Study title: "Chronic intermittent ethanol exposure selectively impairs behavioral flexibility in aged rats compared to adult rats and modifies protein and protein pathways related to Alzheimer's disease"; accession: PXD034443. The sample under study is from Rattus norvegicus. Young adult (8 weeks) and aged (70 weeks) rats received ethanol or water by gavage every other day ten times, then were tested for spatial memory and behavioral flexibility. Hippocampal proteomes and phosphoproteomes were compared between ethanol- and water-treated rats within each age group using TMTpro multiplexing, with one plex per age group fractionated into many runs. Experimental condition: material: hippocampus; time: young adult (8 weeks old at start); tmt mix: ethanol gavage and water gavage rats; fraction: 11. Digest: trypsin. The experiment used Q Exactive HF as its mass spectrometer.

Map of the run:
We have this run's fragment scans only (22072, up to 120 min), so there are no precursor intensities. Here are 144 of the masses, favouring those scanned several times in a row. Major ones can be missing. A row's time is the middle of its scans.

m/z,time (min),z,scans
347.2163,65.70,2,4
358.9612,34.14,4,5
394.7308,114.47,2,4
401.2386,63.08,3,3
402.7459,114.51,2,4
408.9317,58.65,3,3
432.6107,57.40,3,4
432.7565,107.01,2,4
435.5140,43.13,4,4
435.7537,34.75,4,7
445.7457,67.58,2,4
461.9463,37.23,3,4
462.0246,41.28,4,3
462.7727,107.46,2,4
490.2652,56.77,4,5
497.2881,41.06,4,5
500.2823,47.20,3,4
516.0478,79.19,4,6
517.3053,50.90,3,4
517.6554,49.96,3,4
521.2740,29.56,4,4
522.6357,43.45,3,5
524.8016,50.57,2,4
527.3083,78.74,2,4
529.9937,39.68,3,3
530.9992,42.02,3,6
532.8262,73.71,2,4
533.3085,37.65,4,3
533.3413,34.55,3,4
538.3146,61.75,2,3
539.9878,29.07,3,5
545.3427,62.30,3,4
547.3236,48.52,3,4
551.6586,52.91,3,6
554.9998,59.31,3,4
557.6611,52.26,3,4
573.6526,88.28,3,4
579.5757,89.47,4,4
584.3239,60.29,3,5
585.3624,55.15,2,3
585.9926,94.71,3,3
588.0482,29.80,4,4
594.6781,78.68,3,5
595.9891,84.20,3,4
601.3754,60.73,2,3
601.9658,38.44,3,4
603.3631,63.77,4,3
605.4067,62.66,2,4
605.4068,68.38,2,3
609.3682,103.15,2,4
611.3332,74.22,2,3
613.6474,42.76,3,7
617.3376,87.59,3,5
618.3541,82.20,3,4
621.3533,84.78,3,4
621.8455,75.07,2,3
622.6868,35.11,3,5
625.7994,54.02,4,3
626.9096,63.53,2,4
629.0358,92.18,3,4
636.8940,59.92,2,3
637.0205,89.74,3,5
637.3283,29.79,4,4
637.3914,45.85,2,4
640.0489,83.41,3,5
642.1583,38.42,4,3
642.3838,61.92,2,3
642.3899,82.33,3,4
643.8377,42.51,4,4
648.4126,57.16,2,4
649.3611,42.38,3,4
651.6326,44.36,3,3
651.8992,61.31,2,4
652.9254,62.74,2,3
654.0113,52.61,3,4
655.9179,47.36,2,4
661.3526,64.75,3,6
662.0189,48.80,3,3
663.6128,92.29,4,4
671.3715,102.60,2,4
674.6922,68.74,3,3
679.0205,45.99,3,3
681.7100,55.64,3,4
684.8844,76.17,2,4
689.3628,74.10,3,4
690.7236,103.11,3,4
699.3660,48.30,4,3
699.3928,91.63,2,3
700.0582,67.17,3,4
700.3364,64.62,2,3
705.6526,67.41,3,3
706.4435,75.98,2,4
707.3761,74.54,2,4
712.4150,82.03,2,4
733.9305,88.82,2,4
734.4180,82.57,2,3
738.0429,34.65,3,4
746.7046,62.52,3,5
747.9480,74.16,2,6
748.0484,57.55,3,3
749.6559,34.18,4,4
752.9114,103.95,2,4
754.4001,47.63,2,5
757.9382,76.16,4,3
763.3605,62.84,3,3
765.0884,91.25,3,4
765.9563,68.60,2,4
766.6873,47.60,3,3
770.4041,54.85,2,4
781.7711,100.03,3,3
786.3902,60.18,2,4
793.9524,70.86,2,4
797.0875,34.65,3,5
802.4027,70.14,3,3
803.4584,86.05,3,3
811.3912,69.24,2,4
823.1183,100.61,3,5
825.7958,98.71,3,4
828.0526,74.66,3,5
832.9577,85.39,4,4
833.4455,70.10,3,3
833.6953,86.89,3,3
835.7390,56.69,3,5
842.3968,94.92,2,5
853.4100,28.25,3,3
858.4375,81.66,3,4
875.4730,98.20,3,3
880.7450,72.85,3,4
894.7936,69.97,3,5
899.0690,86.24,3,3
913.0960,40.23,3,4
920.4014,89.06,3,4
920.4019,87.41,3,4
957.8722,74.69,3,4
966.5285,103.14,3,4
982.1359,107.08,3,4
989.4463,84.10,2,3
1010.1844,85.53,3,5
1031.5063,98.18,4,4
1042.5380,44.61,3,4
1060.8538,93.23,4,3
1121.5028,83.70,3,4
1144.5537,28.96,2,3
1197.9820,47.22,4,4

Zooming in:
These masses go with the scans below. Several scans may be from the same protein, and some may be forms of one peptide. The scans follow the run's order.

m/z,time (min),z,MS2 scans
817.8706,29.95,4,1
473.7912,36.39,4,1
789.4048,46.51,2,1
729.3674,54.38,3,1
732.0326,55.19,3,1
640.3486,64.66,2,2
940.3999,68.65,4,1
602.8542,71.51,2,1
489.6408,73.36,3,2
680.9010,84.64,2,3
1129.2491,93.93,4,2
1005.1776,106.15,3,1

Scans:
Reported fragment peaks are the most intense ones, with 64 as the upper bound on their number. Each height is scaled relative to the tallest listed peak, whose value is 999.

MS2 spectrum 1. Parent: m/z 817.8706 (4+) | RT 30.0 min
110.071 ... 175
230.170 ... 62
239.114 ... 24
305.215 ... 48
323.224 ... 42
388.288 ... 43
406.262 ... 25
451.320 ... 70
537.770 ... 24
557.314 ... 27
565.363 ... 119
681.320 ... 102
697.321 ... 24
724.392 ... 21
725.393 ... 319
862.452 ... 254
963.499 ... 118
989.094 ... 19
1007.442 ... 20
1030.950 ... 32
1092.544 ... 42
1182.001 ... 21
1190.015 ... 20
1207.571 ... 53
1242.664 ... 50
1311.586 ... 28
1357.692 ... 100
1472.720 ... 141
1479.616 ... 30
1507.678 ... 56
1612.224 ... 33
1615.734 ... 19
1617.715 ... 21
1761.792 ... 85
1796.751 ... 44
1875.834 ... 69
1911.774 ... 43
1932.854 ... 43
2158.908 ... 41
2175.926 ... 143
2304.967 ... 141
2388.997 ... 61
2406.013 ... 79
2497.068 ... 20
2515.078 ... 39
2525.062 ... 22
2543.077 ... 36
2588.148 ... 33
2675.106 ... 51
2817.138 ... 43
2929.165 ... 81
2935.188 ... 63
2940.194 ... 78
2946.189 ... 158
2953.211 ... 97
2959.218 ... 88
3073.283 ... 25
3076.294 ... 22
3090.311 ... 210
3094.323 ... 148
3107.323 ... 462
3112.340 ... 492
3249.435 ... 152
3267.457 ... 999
What each peak is:
mz,ion
725.39,y3
862.45,y4
110.07,immonium H
1472.72,b7
565.36,y2
963.50,y5
681.32,b3
1357.69,b6
1761.79,b9
451.32,y1
1875.83,b10
2389.00,b15-H2O
1507.68,y10
1207.57,y7
1242.66,b5
305.22,tag ion
1796.75,y12
1932.85,b11
1911.77,y13
1092.54,y6
2158.91,b13-H2O
2588.15,y16
557.31,b4(2+)
406.26,b1
537.77,y6-H2O(2+)
697.32,y9(2+)
1615.73,b8-NH3
Rank 1: (tmtpro)-TC(cam)DK(tmtpro)EDDC(cam)ENGEDETHC(cam)NK(tmtpro)
Assignment confidence: 0.99
Source protein: Prolow-density lipoprotein receptor-related protein 1 (Lrp1, G3V928)

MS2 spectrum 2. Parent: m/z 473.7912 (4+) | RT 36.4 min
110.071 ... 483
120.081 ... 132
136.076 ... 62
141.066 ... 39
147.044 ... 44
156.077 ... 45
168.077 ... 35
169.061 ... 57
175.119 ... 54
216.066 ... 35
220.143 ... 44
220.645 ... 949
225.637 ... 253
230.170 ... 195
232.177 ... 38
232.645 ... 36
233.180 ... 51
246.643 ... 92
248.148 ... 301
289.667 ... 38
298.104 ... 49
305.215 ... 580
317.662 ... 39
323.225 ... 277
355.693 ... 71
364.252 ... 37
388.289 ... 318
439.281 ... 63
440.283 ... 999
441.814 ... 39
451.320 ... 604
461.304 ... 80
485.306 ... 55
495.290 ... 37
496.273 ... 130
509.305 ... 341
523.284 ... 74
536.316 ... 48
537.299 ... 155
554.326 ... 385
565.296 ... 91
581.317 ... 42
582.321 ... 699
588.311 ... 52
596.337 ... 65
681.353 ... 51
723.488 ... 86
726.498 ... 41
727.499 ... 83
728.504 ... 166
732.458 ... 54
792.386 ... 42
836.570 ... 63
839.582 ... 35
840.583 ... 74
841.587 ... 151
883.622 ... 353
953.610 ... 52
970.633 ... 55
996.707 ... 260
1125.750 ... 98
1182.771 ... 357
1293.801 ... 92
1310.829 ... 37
What each peak is:
mz,ion
582.32,b2
451.32,y1
305.22,tag ion
554.33,a2
1182.77,y5
883.62,y2
996.71,y3
1125.75,y4
1293.80,y6-NH3
565.30,b2-NH3
136.08,immonium Y
732.46,internal GELK(tmtpro)
1310.83,y6
Rank 1: (tmtpro)-NYQGELK(tmtpro)K(tmtpro)
Assignment confidence: 0.99
Source protein: Elongation factor G, mitochondrial (Gfm1, Q07803)

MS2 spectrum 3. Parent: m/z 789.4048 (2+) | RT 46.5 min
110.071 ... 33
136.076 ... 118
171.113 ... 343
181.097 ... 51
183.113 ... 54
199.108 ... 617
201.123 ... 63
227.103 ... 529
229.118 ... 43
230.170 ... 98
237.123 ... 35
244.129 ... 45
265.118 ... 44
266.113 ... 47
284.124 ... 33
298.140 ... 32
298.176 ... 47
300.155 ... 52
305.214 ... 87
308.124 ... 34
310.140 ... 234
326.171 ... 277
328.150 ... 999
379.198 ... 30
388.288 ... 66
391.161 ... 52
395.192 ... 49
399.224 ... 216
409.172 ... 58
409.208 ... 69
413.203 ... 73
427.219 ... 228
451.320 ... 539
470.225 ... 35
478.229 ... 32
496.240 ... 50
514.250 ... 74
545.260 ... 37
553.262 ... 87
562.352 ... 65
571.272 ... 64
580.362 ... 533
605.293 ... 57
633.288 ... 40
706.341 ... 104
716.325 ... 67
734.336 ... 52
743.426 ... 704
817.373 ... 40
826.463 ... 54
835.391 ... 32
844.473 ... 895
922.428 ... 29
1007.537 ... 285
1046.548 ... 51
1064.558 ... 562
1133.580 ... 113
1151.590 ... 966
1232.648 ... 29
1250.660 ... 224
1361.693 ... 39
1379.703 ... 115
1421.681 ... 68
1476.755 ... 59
What each peak is:
mz,ion
328.15,b3
1151.59,y7
844.47,y4
743.43,y3
199.11,b2
1064.56,y6
451.32,y1
580.36,y2
227.10,internal PE
171.11,a2
1007.54,y5
326.17,internal PEV
310.14,b3-H2O
427.22,b4
1250.66,y8
399.22,a4
136.08,immonium Y
1379.70,y9
1133.58,y7-H2O
706.34,a7
305.21,tag ion
553.26,b6-H2O
514.25,b5
413.20,internal PEVS
409.21,b4-H2O
716.33,b7-H2O
562.35,y2-H2O
571.27,b6
201.12,internal EV-CO
1476.76,y10
409.17,internal SGYT
826.46,y4-H2O
300.16,a3
734.34,b7
181.10,b2-H2O
1046.55,y6-H2O
496.24,b5-H2O
244.13,internal VSG
265.12,internal YT
229.12,internal EV
817.37,b8-H2O
633.29,internal PEVSGY
1361.69,y9-H2O
237.12,internal YT-CO
470.23,internal PEVSG
308.12,internal SGY
835.39,b8
1232.65,y8-H2O
Rank 1: TPEVSGYTYEK(tmtpro)
Assignment confidence: 0.99
Source protein: Microtubule-associated protein 1B (Map1b, P15205)

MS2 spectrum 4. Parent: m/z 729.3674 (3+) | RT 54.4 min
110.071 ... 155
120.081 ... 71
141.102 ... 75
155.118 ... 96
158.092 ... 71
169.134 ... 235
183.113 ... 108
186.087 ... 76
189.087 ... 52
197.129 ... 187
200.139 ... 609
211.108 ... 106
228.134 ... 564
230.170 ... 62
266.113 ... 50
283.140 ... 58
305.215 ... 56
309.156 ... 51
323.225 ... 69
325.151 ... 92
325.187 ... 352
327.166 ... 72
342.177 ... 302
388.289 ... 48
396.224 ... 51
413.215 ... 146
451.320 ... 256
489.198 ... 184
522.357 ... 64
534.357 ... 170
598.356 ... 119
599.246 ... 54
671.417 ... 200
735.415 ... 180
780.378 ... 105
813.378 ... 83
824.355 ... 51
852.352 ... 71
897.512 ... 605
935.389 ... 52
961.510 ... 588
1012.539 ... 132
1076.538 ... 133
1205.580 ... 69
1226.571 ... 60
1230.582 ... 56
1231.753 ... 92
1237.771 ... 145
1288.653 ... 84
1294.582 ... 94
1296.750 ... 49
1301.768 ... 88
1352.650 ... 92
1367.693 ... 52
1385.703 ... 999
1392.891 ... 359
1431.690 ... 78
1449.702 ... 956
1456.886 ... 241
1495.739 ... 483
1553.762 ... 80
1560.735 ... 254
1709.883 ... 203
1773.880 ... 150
What each peak is:
mz,ion
1385.70,y9-CH4SO
1449.70,y9
200.14,a2
897.51,y5-CH4SO
961.51,y5
228.13,b2
325.19,internal PVQ
342.18,b3
451.32,y1
1560.74,y10-NH3
169.13,internal PV-CO
1709.88,y12-CH4SO
671.42,y3-CH4SO
197.13,internal PV
489.20,internal PFED
735.42,y3
534.36,y2-CH4SO
110.07,immonium H
1773.88,y12
413.22,b4
1076.54,y6
1012.54,y6-CH4SO
598.36,y2
211.11,b2-NH3
780.38,y10-H2O(2+)
1352.65,y8
325.15,b3-NH3
1288.65,y8-CH4SO
1431.69,y9-H2O
186.09,internal NA
158.09,internal NA-CO
120.08,immonium F
1205.58,y7
283.14,internal NAP
305.22,tag ion
396.22,internal LNAP
Rank 1: NLNAPVQPFEDPEHM(ox)K(tmtpro)
Assignment confidence: 0.99
Source protein: Prolow-density lipoprotein receptor-related protein 1 (Lrp1, G3V928)

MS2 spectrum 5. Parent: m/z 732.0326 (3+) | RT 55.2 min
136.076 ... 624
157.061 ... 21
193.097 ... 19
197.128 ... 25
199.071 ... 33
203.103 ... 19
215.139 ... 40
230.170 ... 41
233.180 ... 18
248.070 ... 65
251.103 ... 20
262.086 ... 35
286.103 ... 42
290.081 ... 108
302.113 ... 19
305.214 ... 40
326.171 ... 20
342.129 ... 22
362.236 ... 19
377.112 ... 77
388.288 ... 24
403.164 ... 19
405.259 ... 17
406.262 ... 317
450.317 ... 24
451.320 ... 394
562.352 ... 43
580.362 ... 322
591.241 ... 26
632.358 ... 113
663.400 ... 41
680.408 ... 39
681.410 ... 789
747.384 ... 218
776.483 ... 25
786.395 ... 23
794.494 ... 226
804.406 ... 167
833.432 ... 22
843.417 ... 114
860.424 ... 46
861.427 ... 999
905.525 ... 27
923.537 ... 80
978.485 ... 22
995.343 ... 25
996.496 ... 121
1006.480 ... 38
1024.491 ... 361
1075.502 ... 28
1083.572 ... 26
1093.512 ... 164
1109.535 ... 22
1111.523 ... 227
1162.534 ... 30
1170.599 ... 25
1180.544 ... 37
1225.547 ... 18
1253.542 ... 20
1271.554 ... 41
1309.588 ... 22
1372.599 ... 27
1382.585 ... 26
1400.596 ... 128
What each peak is:
mz,ion
861.43,b6
681.41,y3
136.08,immonium Y
451.32,y1
1024.49,b7
580.36,y2
406.26,b1
1111.52,b8
794.49,y4
747.38,b4
804.41,b5
1093.51,b8-H2O
1400.60,b10
996.50,a7
843.42,b6-H2O
632.36,b3
290.08,internal C(cam)E
923.54,y5
377.11,internal SC(cam)E
248.07,internal SC(cam)
562.35,y2-H2O
1271.55,b9
663.40,y3-H2O
305.21,tag ion
215.14,internal IT
1006.48,b7-H2O
262.09,internal C(cam)E-CO
1372.60,a10
905.53,y5-H2O
1083.57,y6
1382.59,b10-H2O
1170.60,y7
197.13,internal IT-H2O
776.48,y4-H2O
786.40,b5-H2O
833.43,a6
342.13,internal PED
1253.54,b9-H2O
251.10,internal YS
403.16,internal C(cam)EI
Rank 1: (tmtpro)-TPEDGGYSC(cam)EITEK(tmtpro)
Assignment confidence: 0.99
Source protein: Microtubule-associated protein 1B (Map1b, P15205)

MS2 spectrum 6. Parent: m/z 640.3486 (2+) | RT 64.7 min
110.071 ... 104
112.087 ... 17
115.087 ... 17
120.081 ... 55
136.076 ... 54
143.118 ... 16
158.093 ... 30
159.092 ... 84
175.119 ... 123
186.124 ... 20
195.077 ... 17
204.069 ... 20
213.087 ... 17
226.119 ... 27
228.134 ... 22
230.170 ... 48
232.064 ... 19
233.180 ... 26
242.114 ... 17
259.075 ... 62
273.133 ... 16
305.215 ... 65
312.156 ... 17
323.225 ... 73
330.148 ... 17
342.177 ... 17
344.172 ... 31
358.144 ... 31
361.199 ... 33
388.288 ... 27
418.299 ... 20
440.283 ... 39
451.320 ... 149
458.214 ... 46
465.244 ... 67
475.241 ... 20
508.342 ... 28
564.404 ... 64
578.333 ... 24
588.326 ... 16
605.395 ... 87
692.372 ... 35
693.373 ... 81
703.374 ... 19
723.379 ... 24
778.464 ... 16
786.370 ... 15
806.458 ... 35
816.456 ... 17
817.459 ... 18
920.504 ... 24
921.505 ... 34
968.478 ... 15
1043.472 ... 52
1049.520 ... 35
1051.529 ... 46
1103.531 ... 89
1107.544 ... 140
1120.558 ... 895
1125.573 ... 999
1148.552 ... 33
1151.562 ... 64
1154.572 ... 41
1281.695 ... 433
What each peak is:
mz,ion
175.12,y1
159.09,immonium W
465.24,b1
305.22,tag ion
458.21,y3-NH3
692.37,b3
361.20,y2
344.17,y2-NH3
158.09,y1-NH3
578.33,b2
475.24,y3
112.09,immonium R-NH3
588.33,y4
Rank 1: (tmtpro)-C(cam)ININWR
Assignment confidence: 0.90
Source protein: Prolow-density lipoprotein receptor-related protein 1 (Lrp1, G3V928)

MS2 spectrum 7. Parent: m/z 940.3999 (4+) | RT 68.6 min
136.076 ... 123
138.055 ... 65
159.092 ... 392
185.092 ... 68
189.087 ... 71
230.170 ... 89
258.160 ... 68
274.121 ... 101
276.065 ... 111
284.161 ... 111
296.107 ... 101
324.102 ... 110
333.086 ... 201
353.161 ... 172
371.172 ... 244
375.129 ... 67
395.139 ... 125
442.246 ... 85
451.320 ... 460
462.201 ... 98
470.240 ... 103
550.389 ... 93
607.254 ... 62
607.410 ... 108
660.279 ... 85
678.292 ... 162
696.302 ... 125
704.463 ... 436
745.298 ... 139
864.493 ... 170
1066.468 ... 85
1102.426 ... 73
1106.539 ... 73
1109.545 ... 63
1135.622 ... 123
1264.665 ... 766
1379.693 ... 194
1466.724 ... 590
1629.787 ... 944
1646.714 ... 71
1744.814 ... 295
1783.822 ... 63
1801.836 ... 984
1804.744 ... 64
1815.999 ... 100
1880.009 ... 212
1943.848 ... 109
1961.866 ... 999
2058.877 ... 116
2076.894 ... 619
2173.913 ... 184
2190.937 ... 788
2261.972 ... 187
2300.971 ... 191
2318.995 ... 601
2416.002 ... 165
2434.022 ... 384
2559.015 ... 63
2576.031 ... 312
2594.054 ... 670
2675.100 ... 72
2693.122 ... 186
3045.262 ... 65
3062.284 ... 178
What each peak is:
mz,ion
1961.87,y14
1801.84,y13
1629.79,y11
2190.94,y16
1264.67,y8
2594.05,y20
2076.89,y15
2319.00,y18
1466.72,y10
451.32,y1
704.46,y4
159.09,immonium W
2434.02,y19
2576.03,y20-H2O
1744.81,y12
371.17,internal PSW
333.09,internal C(cam)DG
1379.69,y9
2300.97,y18-H2O
2261.97,y17
2693.12,y21
2173.91,y16-NH3
353.16,internal PSW-H2O
864.49,y5
2416.00,y19-H2O
678.29,b6-H2O
745.30,internal PSWVC(cam)D
696.30,b6
395.14,internal C(cam)YA
1135.62,y7
136.08,immonium Y
2058.88,y15-H2O
276.07,internal C(cam)D
284.16,b3-H2O
324.10,internal C(cam)Y
1943.85,y14-H2O
607.41,y3
470.24,internal PSWV
296.11,internal C(cam)Y-CO
274.12,internal LC(cam)
462.20,b4
550.39,y2
1066.47,b9
2675.10,y21-H2O
189.09,b2
185.09,internal PS
3045.26,y24-H2O
1783.82,y13-H2O
607.25,b5-H2O
Rank 1: TSLC(cam)YAPSWVC(cam)DGANDC(cam)GDYSDERDC(cam)PGVK(tmtpro)
Assignment confidence: 0.99
Source protein: Prolow-density lipoprotein receptor-related protein 1 (Lrp1, G3V928)

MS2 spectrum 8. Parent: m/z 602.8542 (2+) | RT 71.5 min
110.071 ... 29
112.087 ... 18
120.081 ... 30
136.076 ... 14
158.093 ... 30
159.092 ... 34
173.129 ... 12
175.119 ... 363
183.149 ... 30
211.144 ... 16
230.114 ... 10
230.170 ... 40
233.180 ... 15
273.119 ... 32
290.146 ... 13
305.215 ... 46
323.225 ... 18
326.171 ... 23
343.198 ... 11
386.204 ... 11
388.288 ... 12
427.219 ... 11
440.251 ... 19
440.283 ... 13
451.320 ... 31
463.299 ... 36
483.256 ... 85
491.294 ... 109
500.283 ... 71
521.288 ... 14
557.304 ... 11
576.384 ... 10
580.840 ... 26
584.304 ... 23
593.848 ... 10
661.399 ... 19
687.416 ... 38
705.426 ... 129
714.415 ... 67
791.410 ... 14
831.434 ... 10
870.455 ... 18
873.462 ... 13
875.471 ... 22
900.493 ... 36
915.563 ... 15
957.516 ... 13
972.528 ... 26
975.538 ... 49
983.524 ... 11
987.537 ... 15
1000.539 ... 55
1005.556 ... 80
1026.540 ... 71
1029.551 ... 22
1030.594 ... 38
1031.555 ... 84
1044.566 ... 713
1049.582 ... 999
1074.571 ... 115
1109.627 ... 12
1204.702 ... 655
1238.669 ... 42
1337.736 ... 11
What each peak is:
mz,ion
1204.70,precursor
175.12,y1
705.43,b3
491.29,b1
483.26,y4-NH3
500.28,y4
714.42,y6
305.22,tag ion
1030.59,b6
687.42,b3-H2O
463.30,a1
159.09,immonium W
273.12,y2-NH3
158.09,y1-NH3
326.17,internal PLD
584.30,y5-NH3
112.09,immonium R-NH3
915.56,b5
290.15,y2
427.22,internal TPLD
386.20,y3-NH3
576.38,a2
593.85,precursor-H2O(2+)
Rank 1: (tmtpro)-WITPLDR
Assignment confidence: 0.90
Source protein: Guided entry of tail-anchored proteins factor 1 (Get1, Q6P6S5)

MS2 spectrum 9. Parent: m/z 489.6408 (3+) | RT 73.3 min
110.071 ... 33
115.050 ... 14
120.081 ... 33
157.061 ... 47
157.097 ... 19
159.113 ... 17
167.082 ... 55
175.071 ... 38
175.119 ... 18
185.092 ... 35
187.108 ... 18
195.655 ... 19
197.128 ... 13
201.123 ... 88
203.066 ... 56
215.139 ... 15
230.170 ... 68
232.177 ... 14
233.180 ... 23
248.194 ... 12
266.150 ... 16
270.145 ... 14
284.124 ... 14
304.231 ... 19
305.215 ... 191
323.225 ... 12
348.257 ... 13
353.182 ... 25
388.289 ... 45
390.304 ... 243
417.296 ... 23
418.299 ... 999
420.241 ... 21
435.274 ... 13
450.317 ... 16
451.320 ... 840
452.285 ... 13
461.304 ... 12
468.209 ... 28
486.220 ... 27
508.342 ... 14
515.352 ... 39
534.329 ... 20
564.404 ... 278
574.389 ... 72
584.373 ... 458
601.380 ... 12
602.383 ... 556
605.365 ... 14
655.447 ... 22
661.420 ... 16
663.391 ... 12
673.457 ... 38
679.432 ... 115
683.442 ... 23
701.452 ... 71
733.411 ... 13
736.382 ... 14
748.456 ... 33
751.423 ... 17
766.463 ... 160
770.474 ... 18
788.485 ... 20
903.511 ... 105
What each peak is:
mz,ion
418.30,b1
451.32,y1
602.38,b3
584.37,b3-H2O
564.40,y2
390.30,a1
305.22,tag ion
766.46,y4
679.43,y3
903.51,b6
574.39,a3
701.45,b4
203.07,internal SD
167.08,internal PS-H2O
515.35,b2
673.46,a4
175.07,internal SD-CO
185.09,internal PS
748.46,y4-H2O
486.22,internal PSVSD
683.44,b4-H2O
788.49,b5
157.10,internal PS-CO
187.11,internal SV
770.47,b5-H2O
159.11,internal SV-CO
661.42,y3-H2O
Rank 1: (tmtpro)-IPSVSDLK(tmtpro)
Assignment confidence: 0.99
Source protein: Elongation factor G, mitochondrial (Gfm1, Q07803)

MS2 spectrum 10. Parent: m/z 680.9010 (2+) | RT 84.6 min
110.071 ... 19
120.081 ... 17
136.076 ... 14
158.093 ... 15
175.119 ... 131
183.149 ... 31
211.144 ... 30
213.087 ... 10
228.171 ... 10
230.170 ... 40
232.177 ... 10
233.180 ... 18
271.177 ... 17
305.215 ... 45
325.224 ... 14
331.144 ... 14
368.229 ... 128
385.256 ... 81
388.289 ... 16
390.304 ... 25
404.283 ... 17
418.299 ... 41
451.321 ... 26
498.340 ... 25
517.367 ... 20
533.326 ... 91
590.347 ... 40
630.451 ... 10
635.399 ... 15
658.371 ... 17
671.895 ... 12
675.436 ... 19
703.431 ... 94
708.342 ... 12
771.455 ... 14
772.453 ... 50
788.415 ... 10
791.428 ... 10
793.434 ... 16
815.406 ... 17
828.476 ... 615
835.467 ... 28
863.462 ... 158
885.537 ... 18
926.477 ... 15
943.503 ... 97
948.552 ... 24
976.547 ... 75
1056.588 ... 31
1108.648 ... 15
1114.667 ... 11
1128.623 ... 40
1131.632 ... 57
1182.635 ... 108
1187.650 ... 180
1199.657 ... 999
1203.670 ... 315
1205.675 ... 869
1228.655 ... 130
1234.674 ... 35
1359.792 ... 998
What each peak is:
mz,ion
828.48,y7
863.46,b5
175.12,y1
368.23,y3-NH3
943.50,y8
703.43,b4
533.33,b2
385.26,y3
976.55,b6
305.22,tag ion
418.30,b1
590.35,b3
835.47,a5
498.34,y4
390.30,a1
948.55,a6
675.44,a4
271.18,y2-NH3
658.37,y5
926.48,y8-NH3
158.09,y1-NH3
331.14,internal GLC(cam)
771.46,y6
671.90,precursor-H2O(2+)
Rank 1: (tmtpro)-LDGLC(cam)IPLR
Assignment confidence: 0.99
Source protein: Prolow-density lipoprotein receptor-related protein 1 (Lrp1, G3V928)

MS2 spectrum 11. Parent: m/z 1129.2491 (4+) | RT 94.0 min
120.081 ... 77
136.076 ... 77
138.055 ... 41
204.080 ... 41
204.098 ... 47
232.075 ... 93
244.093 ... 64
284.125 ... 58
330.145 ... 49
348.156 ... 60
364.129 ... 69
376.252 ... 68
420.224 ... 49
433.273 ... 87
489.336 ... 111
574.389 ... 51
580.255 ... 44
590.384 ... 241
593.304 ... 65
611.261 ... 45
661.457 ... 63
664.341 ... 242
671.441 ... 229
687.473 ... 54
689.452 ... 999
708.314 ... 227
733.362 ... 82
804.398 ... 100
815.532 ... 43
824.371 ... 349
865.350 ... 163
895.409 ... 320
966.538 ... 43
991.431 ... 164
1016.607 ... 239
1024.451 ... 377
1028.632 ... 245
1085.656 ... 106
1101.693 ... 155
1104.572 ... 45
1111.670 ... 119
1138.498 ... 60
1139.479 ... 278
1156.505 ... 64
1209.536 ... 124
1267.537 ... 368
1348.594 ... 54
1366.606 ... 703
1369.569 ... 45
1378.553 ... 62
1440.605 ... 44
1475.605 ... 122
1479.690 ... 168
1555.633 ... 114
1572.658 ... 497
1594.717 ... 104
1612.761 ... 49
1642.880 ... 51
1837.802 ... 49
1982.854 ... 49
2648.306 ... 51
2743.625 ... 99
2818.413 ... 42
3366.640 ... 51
What each peak is:
mz,ion
1366.61,b9
1572.66,y14
1024.45,b6
1267.54,b8
824.37,b4
895.41,b5
1139.48,b7
664.34,b3
708.31,internal PPPQC(cam)Q
1479.69,b10
865.35,y8
1475.61,y13
1555.63,y14-NH3
1594.72,b11
232.08,internal C(cam)A
433.27,b1
136.08,immonium Y
120.08,immonium F
364.13,y3
593.30,b2
244.09,internal DQ
1378.55,y12
348.16,internal PSY
284.13,internal PGE
1348.59,b9-H2O
1837.80,b14
330.15,internal PSY-H2O
420.22,internal PPPQ
204.10,y2
611.26,internal PPQC(cam)Q
580.26,internal PPPQC(cam)
204.08,internal C(cam)A-CO
Rank 1: (tmtpro)-QC(cam)AC(cam)AEDQVLDADGVTC(cam)LANPSYVPPPQC(cam)QPGEFAC(cam)AN
Assignment confidence: 0.90
Source protein: Prolow-density lipoprotein receptor-related protein 1 (Lrp1, G3V928)

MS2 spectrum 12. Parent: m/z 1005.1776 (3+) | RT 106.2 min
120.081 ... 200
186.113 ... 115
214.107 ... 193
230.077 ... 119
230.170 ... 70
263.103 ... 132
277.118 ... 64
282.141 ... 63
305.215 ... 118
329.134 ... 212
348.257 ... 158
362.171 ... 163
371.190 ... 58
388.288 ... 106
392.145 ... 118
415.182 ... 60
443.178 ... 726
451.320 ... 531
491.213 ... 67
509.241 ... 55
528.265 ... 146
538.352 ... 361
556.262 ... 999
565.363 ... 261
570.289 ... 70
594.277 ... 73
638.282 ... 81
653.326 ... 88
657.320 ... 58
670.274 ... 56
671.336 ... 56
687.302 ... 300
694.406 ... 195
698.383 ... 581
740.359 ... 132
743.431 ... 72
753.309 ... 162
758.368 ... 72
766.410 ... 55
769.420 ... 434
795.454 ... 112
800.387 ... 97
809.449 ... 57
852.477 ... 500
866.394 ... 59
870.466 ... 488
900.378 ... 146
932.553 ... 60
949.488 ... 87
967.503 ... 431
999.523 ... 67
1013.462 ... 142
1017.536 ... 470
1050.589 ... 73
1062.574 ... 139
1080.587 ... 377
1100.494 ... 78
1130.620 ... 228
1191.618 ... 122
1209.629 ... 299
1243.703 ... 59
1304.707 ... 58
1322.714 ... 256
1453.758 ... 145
What each peak is:
mz,ion
698.38,y3
451.32,y1
870.47,y5
1017.54,y6
769.42,y4
538.35,y2
1130.62,y7
120.08,immonium F
362.17,b3
753.31,b6
900.38,b7
1013.46,b8
263.10,b2
392.15,internal FED
305.22,tag ion
638.28,b5
1100.49,b9
570.29,internal PTTAAQ
491.21,internal DVFE
999.52,y6-H2O
1243.70,y8
371.19,internal PTTA
509.24,b4
Rank 1: FDVFEDFISPTTAAQTLLFTAC(cam)SK(tmtpro)
Assignment confidence: 0.99
Source protein: Importin 7 (Predicted), isoform CRA_c (Ipo7, A6I801)

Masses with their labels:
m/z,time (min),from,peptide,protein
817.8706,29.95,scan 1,(tmtpro)-TC(cam)DK(tmtpro)EDDC(cam)ENGEDETHC(cam)NK(tmtpro),Lrp1
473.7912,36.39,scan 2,(tmtpro)-NYQGELK(tmtpro)K(tmtpro),Gfm1
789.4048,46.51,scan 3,TPEVSGYTYEK(tmtpro),Map1b
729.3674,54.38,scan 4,NLNAPVQPFEDPEHM(ox)K(tmtpro),Lrp1
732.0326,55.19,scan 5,(tmtpro)-TPEDGGYSC(cam)EITEK(tmtpro),Map1b
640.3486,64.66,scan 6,(tmtpro)-C(cam)ININWR,Lrp1
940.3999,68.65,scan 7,TSLC(cam)YAPSWVC(cam)DGANDC(cam)GDYSDERDC(cam)PGVK(tmtpro),Lrp1
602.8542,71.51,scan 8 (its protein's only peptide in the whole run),(tmtpro)-WITPLDR,Get1 (rests on one peptide)
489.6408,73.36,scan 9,(tmtpro)-IPSVSDLK(tmtpro),Gfm1
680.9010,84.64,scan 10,(tmtpro)-LDGLC(cam)IPLR,Lrp1
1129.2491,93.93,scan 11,(tmtpro)-QC(cam)AC(cam)AEDQVLDADGVTC(cam)LANPSYVPPPQC(cam)QPGEFAC(cam)AN,Lrp1
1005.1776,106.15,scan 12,FDVFEDFISPTTAAQTLLFTAC(cam)SK(tmtpro),Ipo7

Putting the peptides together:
- Scans 1, 4, 6, 7, 10 and 11: 6 peptides of Prolow-density lipoprotein receptor-related protein 1 (Lrp1, G3V928). These scans cover residues 827-864, 990-996, 1072-1080, 2220-2235, 2664-2693 and 2715-2733 of its 4545 residues.
- Scans 2 and 9: 2 peptides of Elongation factor G, mitochondrial (Gfm1, Q07803). These scans cover residues 274-281 and 373-380 of its 751 residues.
- Scans 3 and 5: 2 peptides of Microtubule-associated protein 1B (Map1b, P15205). These scans cover residues 1925-1938 and 1959-1969 of its 2461 residues.